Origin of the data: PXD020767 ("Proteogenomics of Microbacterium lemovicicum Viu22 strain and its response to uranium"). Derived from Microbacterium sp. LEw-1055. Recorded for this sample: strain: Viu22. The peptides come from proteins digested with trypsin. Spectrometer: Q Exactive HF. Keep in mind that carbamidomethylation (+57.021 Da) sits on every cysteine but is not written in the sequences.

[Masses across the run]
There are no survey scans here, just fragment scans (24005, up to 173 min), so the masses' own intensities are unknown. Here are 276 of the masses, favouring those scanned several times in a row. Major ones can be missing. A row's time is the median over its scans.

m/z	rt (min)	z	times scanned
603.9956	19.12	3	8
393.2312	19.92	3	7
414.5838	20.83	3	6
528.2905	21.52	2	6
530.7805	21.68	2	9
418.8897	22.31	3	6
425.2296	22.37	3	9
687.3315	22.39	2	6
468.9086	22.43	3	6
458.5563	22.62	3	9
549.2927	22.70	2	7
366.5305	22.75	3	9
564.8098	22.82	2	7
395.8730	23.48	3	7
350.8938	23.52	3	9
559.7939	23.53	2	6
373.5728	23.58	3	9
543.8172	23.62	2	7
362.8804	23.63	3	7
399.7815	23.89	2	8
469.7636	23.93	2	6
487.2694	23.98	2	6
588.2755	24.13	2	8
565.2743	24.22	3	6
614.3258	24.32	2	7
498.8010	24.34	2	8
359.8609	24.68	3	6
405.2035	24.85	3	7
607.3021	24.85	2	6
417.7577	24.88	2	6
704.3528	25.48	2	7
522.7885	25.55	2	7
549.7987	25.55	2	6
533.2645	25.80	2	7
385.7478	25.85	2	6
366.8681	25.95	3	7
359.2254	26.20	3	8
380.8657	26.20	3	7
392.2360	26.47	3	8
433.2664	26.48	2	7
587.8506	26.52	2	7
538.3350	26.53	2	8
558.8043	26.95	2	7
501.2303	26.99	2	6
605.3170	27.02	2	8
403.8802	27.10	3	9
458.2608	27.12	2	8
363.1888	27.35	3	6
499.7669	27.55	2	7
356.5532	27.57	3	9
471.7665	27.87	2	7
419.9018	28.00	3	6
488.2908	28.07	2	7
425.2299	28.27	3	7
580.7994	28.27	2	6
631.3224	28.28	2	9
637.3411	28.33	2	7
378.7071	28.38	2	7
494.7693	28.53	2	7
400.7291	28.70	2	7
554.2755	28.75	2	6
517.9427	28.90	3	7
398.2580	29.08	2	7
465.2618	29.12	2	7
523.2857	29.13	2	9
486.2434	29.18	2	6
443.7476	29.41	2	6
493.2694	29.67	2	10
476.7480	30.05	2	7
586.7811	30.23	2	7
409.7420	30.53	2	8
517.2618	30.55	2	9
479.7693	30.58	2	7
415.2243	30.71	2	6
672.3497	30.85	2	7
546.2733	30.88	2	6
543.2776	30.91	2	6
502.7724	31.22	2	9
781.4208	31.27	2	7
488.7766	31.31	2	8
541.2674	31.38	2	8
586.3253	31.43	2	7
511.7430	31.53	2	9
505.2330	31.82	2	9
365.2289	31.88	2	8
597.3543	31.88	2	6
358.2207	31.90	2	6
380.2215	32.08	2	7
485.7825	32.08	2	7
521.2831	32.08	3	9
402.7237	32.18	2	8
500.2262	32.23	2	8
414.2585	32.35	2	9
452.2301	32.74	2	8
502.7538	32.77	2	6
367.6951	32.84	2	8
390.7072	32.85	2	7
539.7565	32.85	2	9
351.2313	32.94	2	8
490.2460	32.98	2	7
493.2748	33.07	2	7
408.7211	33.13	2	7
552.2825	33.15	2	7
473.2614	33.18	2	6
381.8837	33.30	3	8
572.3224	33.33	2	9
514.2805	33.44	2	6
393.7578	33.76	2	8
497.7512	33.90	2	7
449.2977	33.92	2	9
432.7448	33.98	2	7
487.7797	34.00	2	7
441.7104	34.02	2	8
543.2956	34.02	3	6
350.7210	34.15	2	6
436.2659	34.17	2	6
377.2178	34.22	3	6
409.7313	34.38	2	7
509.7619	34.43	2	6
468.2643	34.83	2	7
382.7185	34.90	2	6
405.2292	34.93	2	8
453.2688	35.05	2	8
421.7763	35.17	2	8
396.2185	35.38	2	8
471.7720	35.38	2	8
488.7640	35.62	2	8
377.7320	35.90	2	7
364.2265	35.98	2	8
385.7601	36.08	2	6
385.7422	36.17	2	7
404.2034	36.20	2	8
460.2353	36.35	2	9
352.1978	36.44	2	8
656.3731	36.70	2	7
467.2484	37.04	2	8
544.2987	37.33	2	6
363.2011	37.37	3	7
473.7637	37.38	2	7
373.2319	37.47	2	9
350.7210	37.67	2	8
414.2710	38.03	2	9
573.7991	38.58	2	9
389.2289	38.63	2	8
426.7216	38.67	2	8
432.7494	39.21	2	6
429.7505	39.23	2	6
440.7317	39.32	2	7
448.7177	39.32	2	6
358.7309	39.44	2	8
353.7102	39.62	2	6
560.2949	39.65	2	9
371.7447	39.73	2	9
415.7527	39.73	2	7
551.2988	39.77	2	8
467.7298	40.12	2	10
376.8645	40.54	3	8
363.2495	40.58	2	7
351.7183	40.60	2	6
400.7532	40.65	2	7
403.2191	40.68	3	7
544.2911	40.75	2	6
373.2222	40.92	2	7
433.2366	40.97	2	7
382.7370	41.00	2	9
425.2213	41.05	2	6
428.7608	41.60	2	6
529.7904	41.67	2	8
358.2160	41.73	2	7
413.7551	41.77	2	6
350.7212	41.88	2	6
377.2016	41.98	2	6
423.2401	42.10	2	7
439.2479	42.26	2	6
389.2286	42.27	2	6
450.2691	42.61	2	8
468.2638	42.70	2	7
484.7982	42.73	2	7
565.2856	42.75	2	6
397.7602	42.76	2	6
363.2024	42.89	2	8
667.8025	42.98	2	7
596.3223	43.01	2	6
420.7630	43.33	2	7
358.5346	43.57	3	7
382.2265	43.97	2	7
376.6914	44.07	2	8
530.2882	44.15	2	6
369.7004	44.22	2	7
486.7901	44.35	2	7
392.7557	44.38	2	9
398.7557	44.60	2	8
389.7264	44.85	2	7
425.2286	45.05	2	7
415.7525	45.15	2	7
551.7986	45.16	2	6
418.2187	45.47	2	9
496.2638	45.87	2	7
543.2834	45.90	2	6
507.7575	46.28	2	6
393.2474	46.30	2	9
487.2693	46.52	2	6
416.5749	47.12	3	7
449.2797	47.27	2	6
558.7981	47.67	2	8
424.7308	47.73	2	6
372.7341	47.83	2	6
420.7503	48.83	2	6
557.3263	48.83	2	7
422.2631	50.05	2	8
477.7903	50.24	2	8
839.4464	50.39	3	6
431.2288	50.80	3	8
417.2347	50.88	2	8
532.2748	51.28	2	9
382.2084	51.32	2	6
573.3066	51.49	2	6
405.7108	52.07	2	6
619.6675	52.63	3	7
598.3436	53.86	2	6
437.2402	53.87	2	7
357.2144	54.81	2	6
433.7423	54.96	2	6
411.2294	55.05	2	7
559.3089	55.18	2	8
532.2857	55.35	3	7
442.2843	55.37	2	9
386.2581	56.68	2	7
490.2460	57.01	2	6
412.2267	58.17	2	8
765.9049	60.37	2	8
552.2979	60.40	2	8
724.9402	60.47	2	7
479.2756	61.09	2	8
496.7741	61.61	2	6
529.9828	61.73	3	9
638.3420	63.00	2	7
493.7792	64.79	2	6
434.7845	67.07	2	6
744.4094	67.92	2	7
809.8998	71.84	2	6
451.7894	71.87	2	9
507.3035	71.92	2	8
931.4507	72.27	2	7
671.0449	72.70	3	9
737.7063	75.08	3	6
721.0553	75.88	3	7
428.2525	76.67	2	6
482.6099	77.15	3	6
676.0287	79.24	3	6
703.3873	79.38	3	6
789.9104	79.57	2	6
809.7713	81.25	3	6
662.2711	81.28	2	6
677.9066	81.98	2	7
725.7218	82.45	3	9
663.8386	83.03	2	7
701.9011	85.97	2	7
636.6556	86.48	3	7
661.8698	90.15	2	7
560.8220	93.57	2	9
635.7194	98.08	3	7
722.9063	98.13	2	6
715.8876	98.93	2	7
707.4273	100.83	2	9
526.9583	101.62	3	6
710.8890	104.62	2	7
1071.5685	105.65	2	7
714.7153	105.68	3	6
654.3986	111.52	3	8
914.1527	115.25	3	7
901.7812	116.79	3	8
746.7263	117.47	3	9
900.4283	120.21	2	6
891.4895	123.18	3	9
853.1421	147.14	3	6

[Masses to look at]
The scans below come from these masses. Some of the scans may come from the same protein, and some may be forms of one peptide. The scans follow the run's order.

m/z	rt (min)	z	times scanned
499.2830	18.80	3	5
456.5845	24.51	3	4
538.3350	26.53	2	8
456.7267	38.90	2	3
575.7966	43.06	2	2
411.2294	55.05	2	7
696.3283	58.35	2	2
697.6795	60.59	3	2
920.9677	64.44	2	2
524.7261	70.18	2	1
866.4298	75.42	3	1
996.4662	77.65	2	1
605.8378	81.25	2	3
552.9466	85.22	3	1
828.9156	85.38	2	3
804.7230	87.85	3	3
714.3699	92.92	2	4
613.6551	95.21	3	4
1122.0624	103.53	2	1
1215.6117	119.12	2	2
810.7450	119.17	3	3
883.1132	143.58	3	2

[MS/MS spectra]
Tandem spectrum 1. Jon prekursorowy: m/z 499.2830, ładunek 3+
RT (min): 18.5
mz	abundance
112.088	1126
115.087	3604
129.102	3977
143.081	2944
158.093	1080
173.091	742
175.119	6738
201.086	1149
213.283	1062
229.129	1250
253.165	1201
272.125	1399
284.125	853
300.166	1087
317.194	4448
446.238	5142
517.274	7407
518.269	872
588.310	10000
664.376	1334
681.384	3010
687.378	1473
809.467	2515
Ion assignments: immonium R-NH3 (112.09), int. AA-CO (115.09), int. AA (143.08), y1-NH3 (158.09), int. AE-CO (173.09), y1 (175.12), int. AE (201.09), y2-NH3 (229.13), int. AAE (272.13), int. PGE (284.13), y3-NH3 (300.17), y3 (317.19), y4 (446.24), y5 (517.27), y6 (588.31), b6-NH3 (664.38), y7 (687.38), b7 (809.47)
Best hit: KLRPGEQVAAEAAR (probable)
Source protein: DNA-directed RNA polymerase subunit beta (rpoB, A0A4Y3QKB9, Microbacterium testaceum)

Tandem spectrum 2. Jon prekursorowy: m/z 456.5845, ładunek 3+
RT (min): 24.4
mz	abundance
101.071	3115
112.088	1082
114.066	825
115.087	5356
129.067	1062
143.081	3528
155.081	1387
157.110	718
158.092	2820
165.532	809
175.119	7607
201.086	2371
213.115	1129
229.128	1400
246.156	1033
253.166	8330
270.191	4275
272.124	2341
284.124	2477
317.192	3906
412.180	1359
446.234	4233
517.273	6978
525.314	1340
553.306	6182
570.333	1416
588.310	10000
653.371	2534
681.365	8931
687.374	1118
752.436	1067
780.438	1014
Relative to scan 1, the neutral mass is about 128.10 Da lighter. Recurring here: scan 1's y1, y3, y4, y5, y6 and y7. Shifted by that mass: scan 1's b7 to 681.37 (b6 here).
Ion assignments: immonium Q (101.07), immonium R-NH3 (112.09), int. AA-CO (115.09), int. AA (143.08), int. PG (155.08), y1-H2O (157.11), y1-NH3 (158.09), y1 (175.12), int. AE (201.09), y2-NH3 (229.13), y2 (246.16), b2-NH3 (253.17), b2 (270.19), int. AAE (272.12), int. PGE (284.12), y3 (317.19), int. PGEQ (412.18), y4 (446.23), y5 (517.27), a5 (525.31), b5 (553.31), y6 (588.31), a6 (653.37), b6 (681.37), y7 (687.37), a7 (752.44), b7 (780.44)
Best hit: LRPGEQVAAEAAR (confident)
Source protein: DNA-directed RNA polymerase subunit beta (rpoB, A0A4Y3QKB9, Microbacterium testaceum)

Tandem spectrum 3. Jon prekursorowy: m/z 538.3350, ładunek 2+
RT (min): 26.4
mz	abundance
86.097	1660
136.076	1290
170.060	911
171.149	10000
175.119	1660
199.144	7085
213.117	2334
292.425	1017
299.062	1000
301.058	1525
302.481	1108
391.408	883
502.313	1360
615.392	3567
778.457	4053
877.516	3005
Ion assignments: immonium L/I (86.10), immonium Y (136.08), a2 (171.15), y1 (175.12), b2 (199.14), y4 (502.31), y5 (615.39), y6 (778.46), y7 (877.52)
Best hit: VVVYIAQKR (confident)
Source protein: DNA-directed RNA polymerase subunit beta (rpoB, A0A4Y3QKB9, Microbacterium testaceum)

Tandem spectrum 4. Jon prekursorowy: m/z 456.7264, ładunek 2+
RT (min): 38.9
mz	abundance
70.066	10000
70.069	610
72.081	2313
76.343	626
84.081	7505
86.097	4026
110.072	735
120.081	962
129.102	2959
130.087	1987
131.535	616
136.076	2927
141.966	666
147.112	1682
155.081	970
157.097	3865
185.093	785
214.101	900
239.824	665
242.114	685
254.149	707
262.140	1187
Ion assignments: immonium P (70.07), immonium V (72.08), immonium K-NH3 (84.08), immonium F (120.08), y1-H2O (129.10), y1-NH3 (130.09), immonium Y (136.08), y1 (147.11), int. PG (155.08), a2 (157.10), b2 (185.09), b3 (242.11), int. PGV (254.15), y2 (262.14)
Best hit: SPGVYFDK (confident)
Source protein: DNA-directed RNA polymerase subunit beta (rpoB, A0A4Y3QKB9, Microbacterium testaceum)

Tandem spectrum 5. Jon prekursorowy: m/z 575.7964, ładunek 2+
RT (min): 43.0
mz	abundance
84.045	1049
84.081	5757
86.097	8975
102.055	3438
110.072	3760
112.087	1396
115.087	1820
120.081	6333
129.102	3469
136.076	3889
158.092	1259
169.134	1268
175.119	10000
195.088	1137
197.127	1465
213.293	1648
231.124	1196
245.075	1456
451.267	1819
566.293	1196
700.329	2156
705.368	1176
Ion assignments: immonium E-H2O (84.05), immonium L/I (86.10), a1 (102.06), immonium R-NH3 (112.09), immonium Y (136.08), y1-NH3 (158.09), y1 (175.12), b2 (245.08), y3 (451.27), y4 (566.29), b6 (700.33), y5-NH3 (705.37)
Best hit: EDALRDIYR (confident)
Source protein: DNA-directed RNA polymerase subunit beta (rpoB, A0A4Y3QKB9, Microbacterium testaceum)

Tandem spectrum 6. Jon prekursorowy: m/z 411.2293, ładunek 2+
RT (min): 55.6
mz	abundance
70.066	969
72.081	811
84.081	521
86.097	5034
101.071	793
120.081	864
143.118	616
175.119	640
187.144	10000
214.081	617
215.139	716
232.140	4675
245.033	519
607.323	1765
Ion assignments: immonium L/I (86.10), immonium F (120.08), y1 (175.12), a2 (187.14), b2 (215.14), y2 (232.14), y5 (607.32)
Best hit: TLLFDGR (possible); else TILFDGR (possible)
I/L variants: identical fragment masses.
Source protein: DNA-directed RNA polymerase subunit beta (rpoB, A0A4Y3QKB9, Microbacterium testaceum)

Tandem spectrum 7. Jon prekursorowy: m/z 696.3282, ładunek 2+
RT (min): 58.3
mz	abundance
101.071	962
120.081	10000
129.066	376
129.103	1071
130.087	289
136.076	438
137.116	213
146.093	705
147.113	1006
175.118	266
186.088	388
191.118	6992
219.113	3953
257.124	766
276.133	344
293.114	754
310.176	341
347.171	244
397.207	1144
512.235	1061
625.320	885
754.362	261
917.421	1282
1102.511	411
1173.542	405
Ion assignments: immonium Q (101.07), immonium F (120.08), int. AG (129.07), y1-H2O (129.10), y1-NH3 (130.09), immonium Y (136.08), y1 (147.11), int. GQ (186.09), a2 (191.12), b2 (219.11), int. AGQ (257.12), int. FAG (276.13), int. YE (293.11), y2 (310.18), b4 (347.17), y3 (397.21), y4 (512.24), y5 (625.32), y6 (754.36), y7 (917.42), y9 (1102.51), y10 (1173.54)
Best hit: AFAGQYEIDSYK (confident)

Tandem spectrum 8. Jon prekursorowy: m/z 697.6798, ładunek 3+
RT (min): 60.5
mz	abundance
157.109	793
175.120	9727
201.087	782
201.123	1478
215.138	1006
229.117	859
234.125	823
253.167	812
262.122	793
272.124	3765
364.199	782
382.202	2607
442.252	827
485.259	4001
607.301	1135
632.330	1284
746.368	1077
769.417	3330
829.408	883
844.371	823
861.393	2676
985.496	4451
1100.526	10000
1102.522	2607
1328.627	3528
Ion assignments: y1-H2O (157.11), y1 (175.12), int. AE (201.09), int. LD-CO (201.12), int. LD (229.12), b3 (272.12), y6++ (382.20), y4-NH3 (485.26), b11++ (607.30), y5-NH3 (632.33), y6-NH3 (746.37), b7 (769.42), y7-NH3 (861.39), b9 (985.50), b10 (1100.53), b12 (1328.63)
Best hit: AAEIRLDTDDIDNFGNRR (probable)
Source protein: DNA-directed RNA polymerase subunit beta (rpoB, A0A4Y3QKB9, Microbacterium testaceum)

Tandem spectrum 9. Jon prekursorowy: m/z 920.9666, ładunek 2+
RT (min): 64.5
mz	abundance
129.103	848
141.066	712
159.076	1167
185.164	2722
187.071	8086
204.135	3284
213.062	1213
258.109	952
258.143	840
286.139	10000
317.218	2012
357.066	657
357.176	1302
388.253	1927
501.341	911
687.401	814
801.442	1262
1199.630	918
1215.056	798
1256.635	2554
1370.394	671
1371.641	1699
Ion assignments: y1-H2O (129.10), a2 (159.08), b2 (187.07), y2 (204.14), a3 (258.14), b3 (286.14), y3 (317.22), int. IADG (357.18), y4 (388.25), y5 (501.34), y7 (687.40), y8 (801.44), y12 (1199.63), y13 (1256.64)
Best hit: GEVIADGPATENGELALGK (confident)
Source protein: DNA-directed RNA polymerase subunit beta (rpoB, A0A4Y3QKB9, Microbacterium testaceum)

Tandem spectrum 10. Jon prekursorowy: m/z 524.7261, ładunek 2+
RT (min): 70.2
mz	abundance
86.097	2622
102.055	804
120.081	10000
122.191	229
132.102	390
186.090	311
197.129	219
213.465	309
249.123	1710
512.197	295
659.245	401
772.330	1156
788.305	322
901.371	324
Ion assignments: immonium L/I (86.10), immonium E (102.06), immonium F (120.08), y1 (132.10), a2 (249.12), y7 (772.33), b7 (788.31), y8 (901.37)
Best hit: FESSSIDEI, carrying a sodium ion in place of a proton (+21.982 Da) at an undetermined site (likely)
Source protein: DNA-directed RNA polymerase subunit beta (rpoB, A0A4Y3QKB9, Microbacterium testaceum), if the peptide is right

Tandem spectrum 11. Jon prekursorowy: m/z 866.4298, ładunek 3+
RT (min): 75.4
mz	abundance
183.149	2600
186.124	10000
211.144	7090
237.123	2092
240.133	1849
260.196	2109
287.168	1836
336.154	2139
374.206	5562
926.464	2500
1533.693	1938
Ion assignments: int. PL-CO (183.15), b2 (186.12), int. PL (211.14), int. AAP (240.13), y2 (260.20), b3 (287.17), int. TYA (336.15), int. PLY (374.21), y8 (926.46), y13 (1533.69)
Best hit: GKTYAAPLYVEAEFMNHQTGEIK (possible)
Source protein: DNA-directed RNA polymerase subunit beta (rpoB, A0A4Y3QKB9, Microbacterium testaceum), if the peptide is right

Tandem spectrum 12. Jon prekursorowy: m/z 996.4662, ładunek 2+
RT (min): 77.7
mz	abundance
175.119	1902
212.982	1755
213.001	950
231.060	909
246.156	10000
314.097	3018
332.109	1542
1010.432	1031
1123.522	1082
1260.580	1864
Ion assignments: y1 (175.12), b2 (231.06), y2 (246.16), b3-H2O (314.10), b3 (332.11), y8 (1010.43), y9 (1123.52), y10 (1260.58)
Best hit: DDTLSSIHIEEYEVDAR (probable)
Source protein: DNA-directed RNA polymerase subunit beta (rpoB, A0A4Y3QKB9, Microbacterium testaceum)

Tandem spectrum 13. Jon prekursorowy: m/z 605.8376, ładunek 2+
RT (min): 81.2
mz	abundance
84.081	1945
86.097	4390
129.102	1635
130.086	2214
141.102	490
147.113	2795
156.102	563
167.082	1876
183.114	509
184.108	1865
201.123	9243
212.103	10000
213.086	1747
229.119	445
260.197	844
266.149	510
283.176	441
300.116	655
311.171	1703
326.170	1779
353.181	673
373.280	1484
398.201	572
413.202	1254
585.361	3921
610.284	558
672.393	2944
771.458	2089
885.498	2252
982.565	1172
Ion assignments: immonium K-NH3 (84.08), immonium L/I (86.10), y1-H2O (129.10), y1-NH3 (130.09), y1 (147.11), int. PN-CO (184.11), a2 (201.12), int. PN (212.10), int. PD (213.09), b2 (229.12), y2 (260.20), int. PNV (311.17), b3 (326.17), y3 (373.28), int. PNVS (398.20), int. SPDL (413.20), y5 (585.36), int. PNVSPD (610.28), y6 (672.39), y7 (771.46), y8 (885.50), y9 (982.57)
Best hit: DLPNVSPDLLK (confident)
Source protein: DNA-directed RNA polymerase subunit beta (rpoB, A0A4Y3QKB9, Microbacterium testaceum)

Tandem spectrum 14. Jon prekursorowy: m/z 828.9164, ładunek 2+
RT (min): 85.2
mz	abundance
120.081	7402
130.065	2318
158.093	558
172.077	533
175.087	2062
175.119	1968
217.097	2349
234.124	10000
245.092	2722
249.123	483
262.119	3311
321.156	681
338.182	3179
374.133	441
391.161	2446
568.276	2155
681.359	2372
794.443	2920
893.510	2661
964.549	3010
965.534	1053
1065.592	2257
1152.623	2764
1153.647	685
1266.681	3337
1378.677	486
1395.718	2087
Ion assignments: immonium F (120.08), y1-NH3 (158.09), y1 (175.12), a2 (234.12), b2-NH3 (245.09), b2 (262.12), y2-NH3 (321.16), y2 (338.18), b3-NH3 (374.13), b3 (391.16), y4 (568.28), y5 (681.36), y6 (794.44), y7 (893.51), y8 (964.55), y9 (1065.59), y10 (1152.62), y11 (1266.68), y12-NH3 (1378.68), y12 (1395.72)
Best hit: NFENSTAVLLTEYR (confident)
Source protein: Large ribosomal subunit protein uL10 (rplJ, A0A2T7WY59, Microbacterium testaceum)

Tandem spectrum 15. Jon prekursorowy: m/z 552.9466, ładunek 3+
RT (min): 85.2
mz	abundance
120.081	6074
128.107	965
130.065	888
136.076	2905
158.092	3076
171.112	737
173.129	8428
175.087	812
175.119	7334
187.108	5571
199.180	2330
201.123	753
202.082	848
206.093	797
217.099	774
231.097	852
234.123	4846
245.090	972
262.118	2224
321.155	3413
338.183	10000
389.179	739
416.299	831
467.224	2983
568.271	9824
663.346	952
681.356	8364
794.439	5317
The same neutral mass as scan 14, at another charge and at about the same time. Shared peaks include scan 14's b2, y1, y2, y4, y5 and y6.
Ion assignments: immonium F (120.08), immonium Y (136.08), y1-NH3 (158.09), int. AV (171.11), y1 (175.12), int. NS (202.08), int. TE (231.10), a2 (234.12), b2-NH3 (245.09), b2 (262.12), y2-NH3 (321.16), y2 (338.18), y3 (467.22), y4 (568.27), y5-H2O (663.35), y5 (681.36), y6 (794.44)
Best hit: NFENSTAVLLTEYR (confident)
Source protein: Large ribosomal subunit protein uL10 (rplJ, A0A2T7WY59, Microbacterium testaceum)

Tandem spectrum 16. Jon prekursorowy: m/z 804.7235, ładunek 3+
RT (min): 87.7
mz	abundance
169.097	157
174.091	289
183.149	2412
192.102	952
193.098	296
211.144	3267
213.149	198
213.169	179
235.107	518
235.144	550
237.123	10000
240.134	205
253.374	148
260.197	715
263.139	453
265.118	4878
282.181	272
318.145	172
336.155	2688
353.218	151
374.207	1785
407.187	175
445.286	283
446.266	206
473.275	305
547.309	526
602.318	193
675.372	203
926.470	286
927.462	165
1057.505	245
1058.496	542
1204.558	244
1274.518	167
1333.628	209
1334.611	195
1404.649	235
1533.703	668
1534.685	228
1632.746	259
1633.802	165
Ion assignments: int. AP (169.10), int. PL-CO (183.15), int. PL (211.14), int. YA (235.11), int. YV-CO (235.14), a2 (237.12), int. AAP (240.13), y2 (260.20), int. YV (263.14), b2 (265.12), int. APL (282.18), b3-H2O (318.15), b3 (336.16), int. AAPL (353.22), int. PLY (374.21), b4 (407.19), y4 (446.27), int. PLYV (473.28), y5 (547.31), int. PLYVE (602.32), y6 (675.37), y8 (926.47), y9 (1057.51), y10 (1204.56), y11 (1333.63), y12 (1404.65), y13 (1533.70), y14 (1632.75)
Best hit: TYAAPLYVEAEFMNHQTGEIK (confident)
Source protein: DNA-directed RNA polymerase subunit beta (rpoB, A0A4Y3QKB9, Microbacterium testaceum)

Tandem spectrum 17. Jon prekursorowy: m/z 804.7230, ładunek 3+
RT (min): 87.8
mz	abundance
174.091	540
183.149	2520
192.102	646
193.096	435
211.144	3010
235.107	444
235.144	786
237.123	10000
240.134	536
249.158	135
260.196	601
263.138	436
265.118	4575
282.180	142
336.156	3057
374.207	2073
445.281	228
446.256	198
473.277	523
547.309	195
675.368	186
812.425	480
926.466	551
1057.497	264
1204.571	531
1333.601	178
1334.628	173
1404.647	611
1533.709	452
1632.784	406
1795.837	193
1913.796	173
The same precursor as scan 16 and at about the same time. The peaks in common include that scan's y5, y6, y8, y9, y10, y11, y12 and y13.
Ion assignments: int. PL-CO (183.15), int. PL (211.14), int. YA (235.11), int. YV-CO (235.14), a2 (237.12), int. AAP (240.13), y2 (260.20), int. YV (263.14), b2 (265.12), int. APL (282.18), b3 (336.16), int. PLY (374.21), y4 (446.26), int. PLYV (473.28), y5 (547.31), y6 (675.37), y7 (812.43), y8 (926.47), y9 (1057.50), y10 (1204.57), y11 (1333.60), y12 (1404.65), y13 (1533.71), y14 (1632.78), y15 (1795.84)
Best hit: TYAAPLYVEAEFMNHQTGEIK (confident)
Source protein: DNA-directed RNA polymerase subunit beta (rpoB, A0A4Y3QKB9, Microbacterium testaceum)

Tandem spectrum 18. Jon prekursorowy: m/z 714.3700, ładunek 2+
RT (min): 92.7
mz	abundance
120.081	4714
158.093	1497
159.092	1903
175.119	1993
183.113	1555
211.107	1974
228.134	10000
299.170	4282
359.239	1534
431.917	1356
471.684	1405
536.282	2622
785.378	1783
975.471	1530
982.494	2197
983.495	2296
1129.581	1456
Ion assignments: immonium F (120.08), y1-NH3 (158.09), y1 (175.12), b2-NH3 (211.11), b2 (228.13), b3 (299.17), y4 (536.28), y8 (982.49), y8 13C (983.50), y9 (1129.58)
Best hit: INAFGFIETPYR (probable)
Source protein: DNA-directed RNA polymerase subunit beta (rpoB, A0A4Y3QKB9, Microbacterium testaceum)

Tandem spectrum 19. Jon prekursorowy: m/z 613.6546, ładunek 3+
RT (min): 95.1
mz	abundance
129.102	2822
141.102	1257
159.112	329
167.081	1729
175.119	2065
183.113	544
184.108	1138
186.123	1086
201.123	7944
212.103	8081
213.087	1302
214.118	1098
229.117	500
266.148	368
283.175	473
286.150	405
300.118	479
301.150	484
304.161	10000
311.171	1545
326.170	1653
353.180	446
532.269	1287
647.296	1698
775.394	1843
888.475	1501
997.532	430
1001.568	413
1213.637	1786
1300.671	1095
Relative to scan 13, this peptide measures about 628.28 Da heavier. Shared peaks include that scan's b2 and b3. Moved by the same mass: scan 13's y1 to 775.39 (y6 here), y2 to 888.48 (y7 here), y3 to 1001.57 (y8 here), y5 to 1213.64 (y10 here), y6 to 1300.67 (y11 here).
Ion assignments: y1 (175.12), int. PN-CO (184.11), int. NV-CO (186.12), a2 (201.12), int. PN (212.10), int. PD (213.09), int. NV (214.12), b2 (229.12), y2-H2O (286.15), int. SPD (300.12), int. NVS (301.15), y2 (304.16), int. PNV (311.17), b3 (326.17), y4 (532.27), y5 (647.30), y6 (775.39), y7 (888.48), y8 (1001.57), y10 (1213.64), y11 (1300.67)
Best hit: DLPNVSPDLLKDLDER (confident)
Source protein: a variant or close relative of DNA-directed RNA polymerase subunit beta (rpoB, A0A4Y3QKB9, Microbacterium testaceum)

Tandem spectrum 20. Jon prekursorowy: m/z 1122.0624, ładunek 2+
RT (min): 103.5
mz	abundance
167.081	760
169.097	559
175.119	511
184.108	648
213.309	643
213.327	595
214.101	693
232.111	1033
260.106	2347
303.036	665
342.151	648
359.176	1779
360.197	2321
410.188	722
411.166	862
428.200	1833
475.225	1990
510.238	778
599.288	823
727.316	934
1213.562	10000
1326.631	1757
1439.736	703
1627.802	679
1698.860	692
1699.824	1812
Ion assignments: y1 (175.12), a2 (232.11), b2 (260.11), b3-NH3 (342.15), b3 (359.18), y3 (360.20), b4-H2O (428.20), y4 (475.23), b6-NH3 (599.29), y6 (727.32), y10 (1213.56), y11 (1326.63), y12 (1439.74), y14 (1627.80), y15 (1698.86)
Best hit: QMVSVATSLIPFLEHDDANR (confident)
Source protein: DNA-directed RNA polymerase subunit beta (rpoB, A0A4Y3QKB9, Microbacterium testaceum)

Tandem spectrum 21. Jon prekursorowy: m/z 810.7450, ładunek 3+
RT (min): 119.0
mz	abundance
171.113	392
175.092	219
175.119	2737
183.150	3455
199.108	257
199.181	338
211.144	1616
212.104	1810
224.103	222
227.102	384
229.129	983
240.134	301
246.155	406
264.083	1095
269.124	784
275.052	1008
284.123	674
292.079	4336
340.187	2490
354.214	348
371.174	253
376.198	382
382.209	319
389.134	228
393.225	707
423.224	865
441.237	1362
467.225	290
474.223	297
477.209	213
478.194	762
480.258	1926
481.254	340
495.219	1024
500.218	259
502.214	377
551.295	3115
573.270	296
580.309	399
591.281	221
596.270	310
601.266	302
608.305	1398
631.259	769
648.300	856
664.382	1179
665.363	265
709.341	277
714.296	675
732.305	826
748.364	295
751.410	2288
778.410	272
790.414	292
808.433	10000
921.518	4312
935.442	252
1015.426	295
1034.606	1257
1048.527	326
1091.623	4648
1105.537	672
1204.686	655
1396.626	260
Ion assignments: int. IG (171.11), y1 (175.12), int. PI-CO (183.15), int. TP (199.11), int. PI (211.14), int. PN (212.10), int. PE (227.10), y2-NH3 (229.13), y2 (246.16), a2 (264.08), int. GPN (269.12), int. PEG (284.12), b2 (292.08), int. PIE (340.19), int. CPI (371.17), y3-NH3 (376.20), int. GPNI (382.21), b3 (389.13), y3 (393.23), int. PIET (441.24), a4 (474.22), y4 (480.26), int. PEGPN (495.22), int. CPIE (500.22), b4 (502.21), y5 (551.30), int. PEGPNI (608.31), b5 (631.26), y6 (664.38), b6-H2O (714.30), b6 (732.31), y7 (751.41), y8-H2O (790.41), y8 (808.43), y9 (921.52), b9 (1015.43), y10 (1034.61), y11 (1091.62), b13 (1396.63)
Best hit: MCPIETPEGPNIGLIGSLASFAR (confident)
Source protein: DNA-directed RNA polymerase subunit beta (rpoB, A0A4Y3QKB9, Microbacterium testaceum)

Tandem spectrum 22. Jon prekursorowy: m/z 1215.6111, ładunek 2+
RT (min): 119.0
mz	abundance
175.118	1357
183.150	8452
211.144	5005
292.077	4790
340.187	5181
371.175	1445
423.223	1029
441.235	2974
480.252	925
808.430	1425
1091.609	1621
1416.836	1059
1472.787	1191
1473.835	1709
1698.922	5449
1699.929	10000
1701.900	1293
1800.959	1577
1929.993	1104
Same neutral mass as scan 21, in a different charge state and at about the same time. The peaks in common include that scan's b2, y1, y4, y8 and y11.
Ion assignments: y1 (175.12), b2 (292.08), int. PIE (340.19), int. CPI (371.18), int. PIET (441.24), y4 (480.25), y8 (808.43), y11 (1091.61), y15 (1472.79), y17 (1698.92), y17 13C (1699.93)
Best hit: MCPIETPEGPNIGLIGSLASFAR (probable)
Source protein: DNA-directed RNA polymerase subunit beta (rpoB, A0A4Y3QKB9, Microbacterium testaceum)

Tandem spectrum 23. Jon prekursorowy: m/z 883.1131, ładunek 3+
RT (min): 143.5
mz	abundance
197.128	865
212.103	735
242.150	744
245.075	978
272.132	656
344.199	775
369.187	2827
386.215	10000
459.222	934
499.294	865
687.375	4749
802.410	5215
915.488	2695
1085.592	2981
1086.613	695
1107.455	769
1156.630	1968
Ion assignments: int. PV (197.13), int. PN (212.10), int. IAG (242.15), int. ED (245.08), y2-NH3 (272.13), y6++ (344.20), y3-NH3 (369.19), y3 (386.22), int. PVFD (459.22), y4 (499.29), y6 (687.38), y7 (802.41), y8 (915.49), y10 (1085.59), y11 (1156.63)
Best hit: VATPVFDGAFEDEIAGLLDSTIPNR (probable)
Source protein: a variant or close relative of DNA-directed RNA polymerase subunit beta (rpoB, A0A4Y3QKB9, Microbacterium testaceum)

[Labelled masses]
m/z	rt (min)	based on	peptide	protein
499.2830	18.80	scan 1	KLRPGEQVAAEAAR	rpoB
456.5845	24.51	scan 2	LRPGEQVAAEAAR	rpoB
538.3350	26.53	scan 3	VVVYIAQKR	rpoB
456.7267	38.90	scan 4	SPGVYFDK	rpoB
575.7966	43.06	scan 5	EDALRDIYR	rpoB
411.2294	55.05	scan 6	TLLFDGR (I or L uncertain)	rpoB
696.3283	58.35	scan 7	AFAGQYEIDSYK	-
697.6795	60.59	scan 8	AAEIRLDTDDIDNFGNRR	rpoB
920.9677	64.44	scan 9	GEVIADGPATENGELALGK	rpoB
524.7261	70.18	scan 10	FESSSIDEI plus a sodium ion in place of a proton (+21.982 Da), site not determined (uncertain)	rpoB, if the peptide is right
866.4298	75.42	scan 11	GKTYAAPLYVEAEFMNHQTGEIK (uncertain)	rpoB, if the peptide is right
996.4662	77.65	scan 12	DDTLSSIHIEEYEVDAR	rpoB
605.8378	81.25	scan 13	DLPNVSPDLLK	rpoB
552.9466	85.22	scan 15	NFENSTAVLLTEYR	rplJ
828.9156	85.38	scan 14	NFENSTAVLLTEYR	rplJ
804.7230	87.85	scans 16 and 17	TYAAPLYVEAEFMNHQTGEIK	rpoB
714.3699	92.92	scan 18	INAFGFIETPYR	rpoB
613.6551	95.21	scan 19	DLPNVSPDLLKDLDER	a variant or close relative of rpoB
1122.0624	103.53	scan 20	QMVSVATSLIPFLEHDDANR	rpoB
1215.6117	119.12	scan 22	MCPIETPEGPNIGLIGSLASFAR	rpoB
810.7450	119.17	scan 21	MCPIETPEGPNIGLIGSLASFAR	rpoB
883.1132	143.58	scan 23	VATPVFDGAFEDEIAGLLDSTIPNR	a variant or close relative of rpoB

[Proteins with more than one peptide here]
- Scans 1, 2, 3, 4, 5, 6, 8, 9, 12, 13, 16, 17, 18, 19, 20, 21, 22 and 23: 16 peptides of DNA-directed RNA polymerase subunit beta (rpoB, A0A4Y3QKB9, Microbacterium testaceum) or of its close relatives. Scans 10 and 11 may belong here too.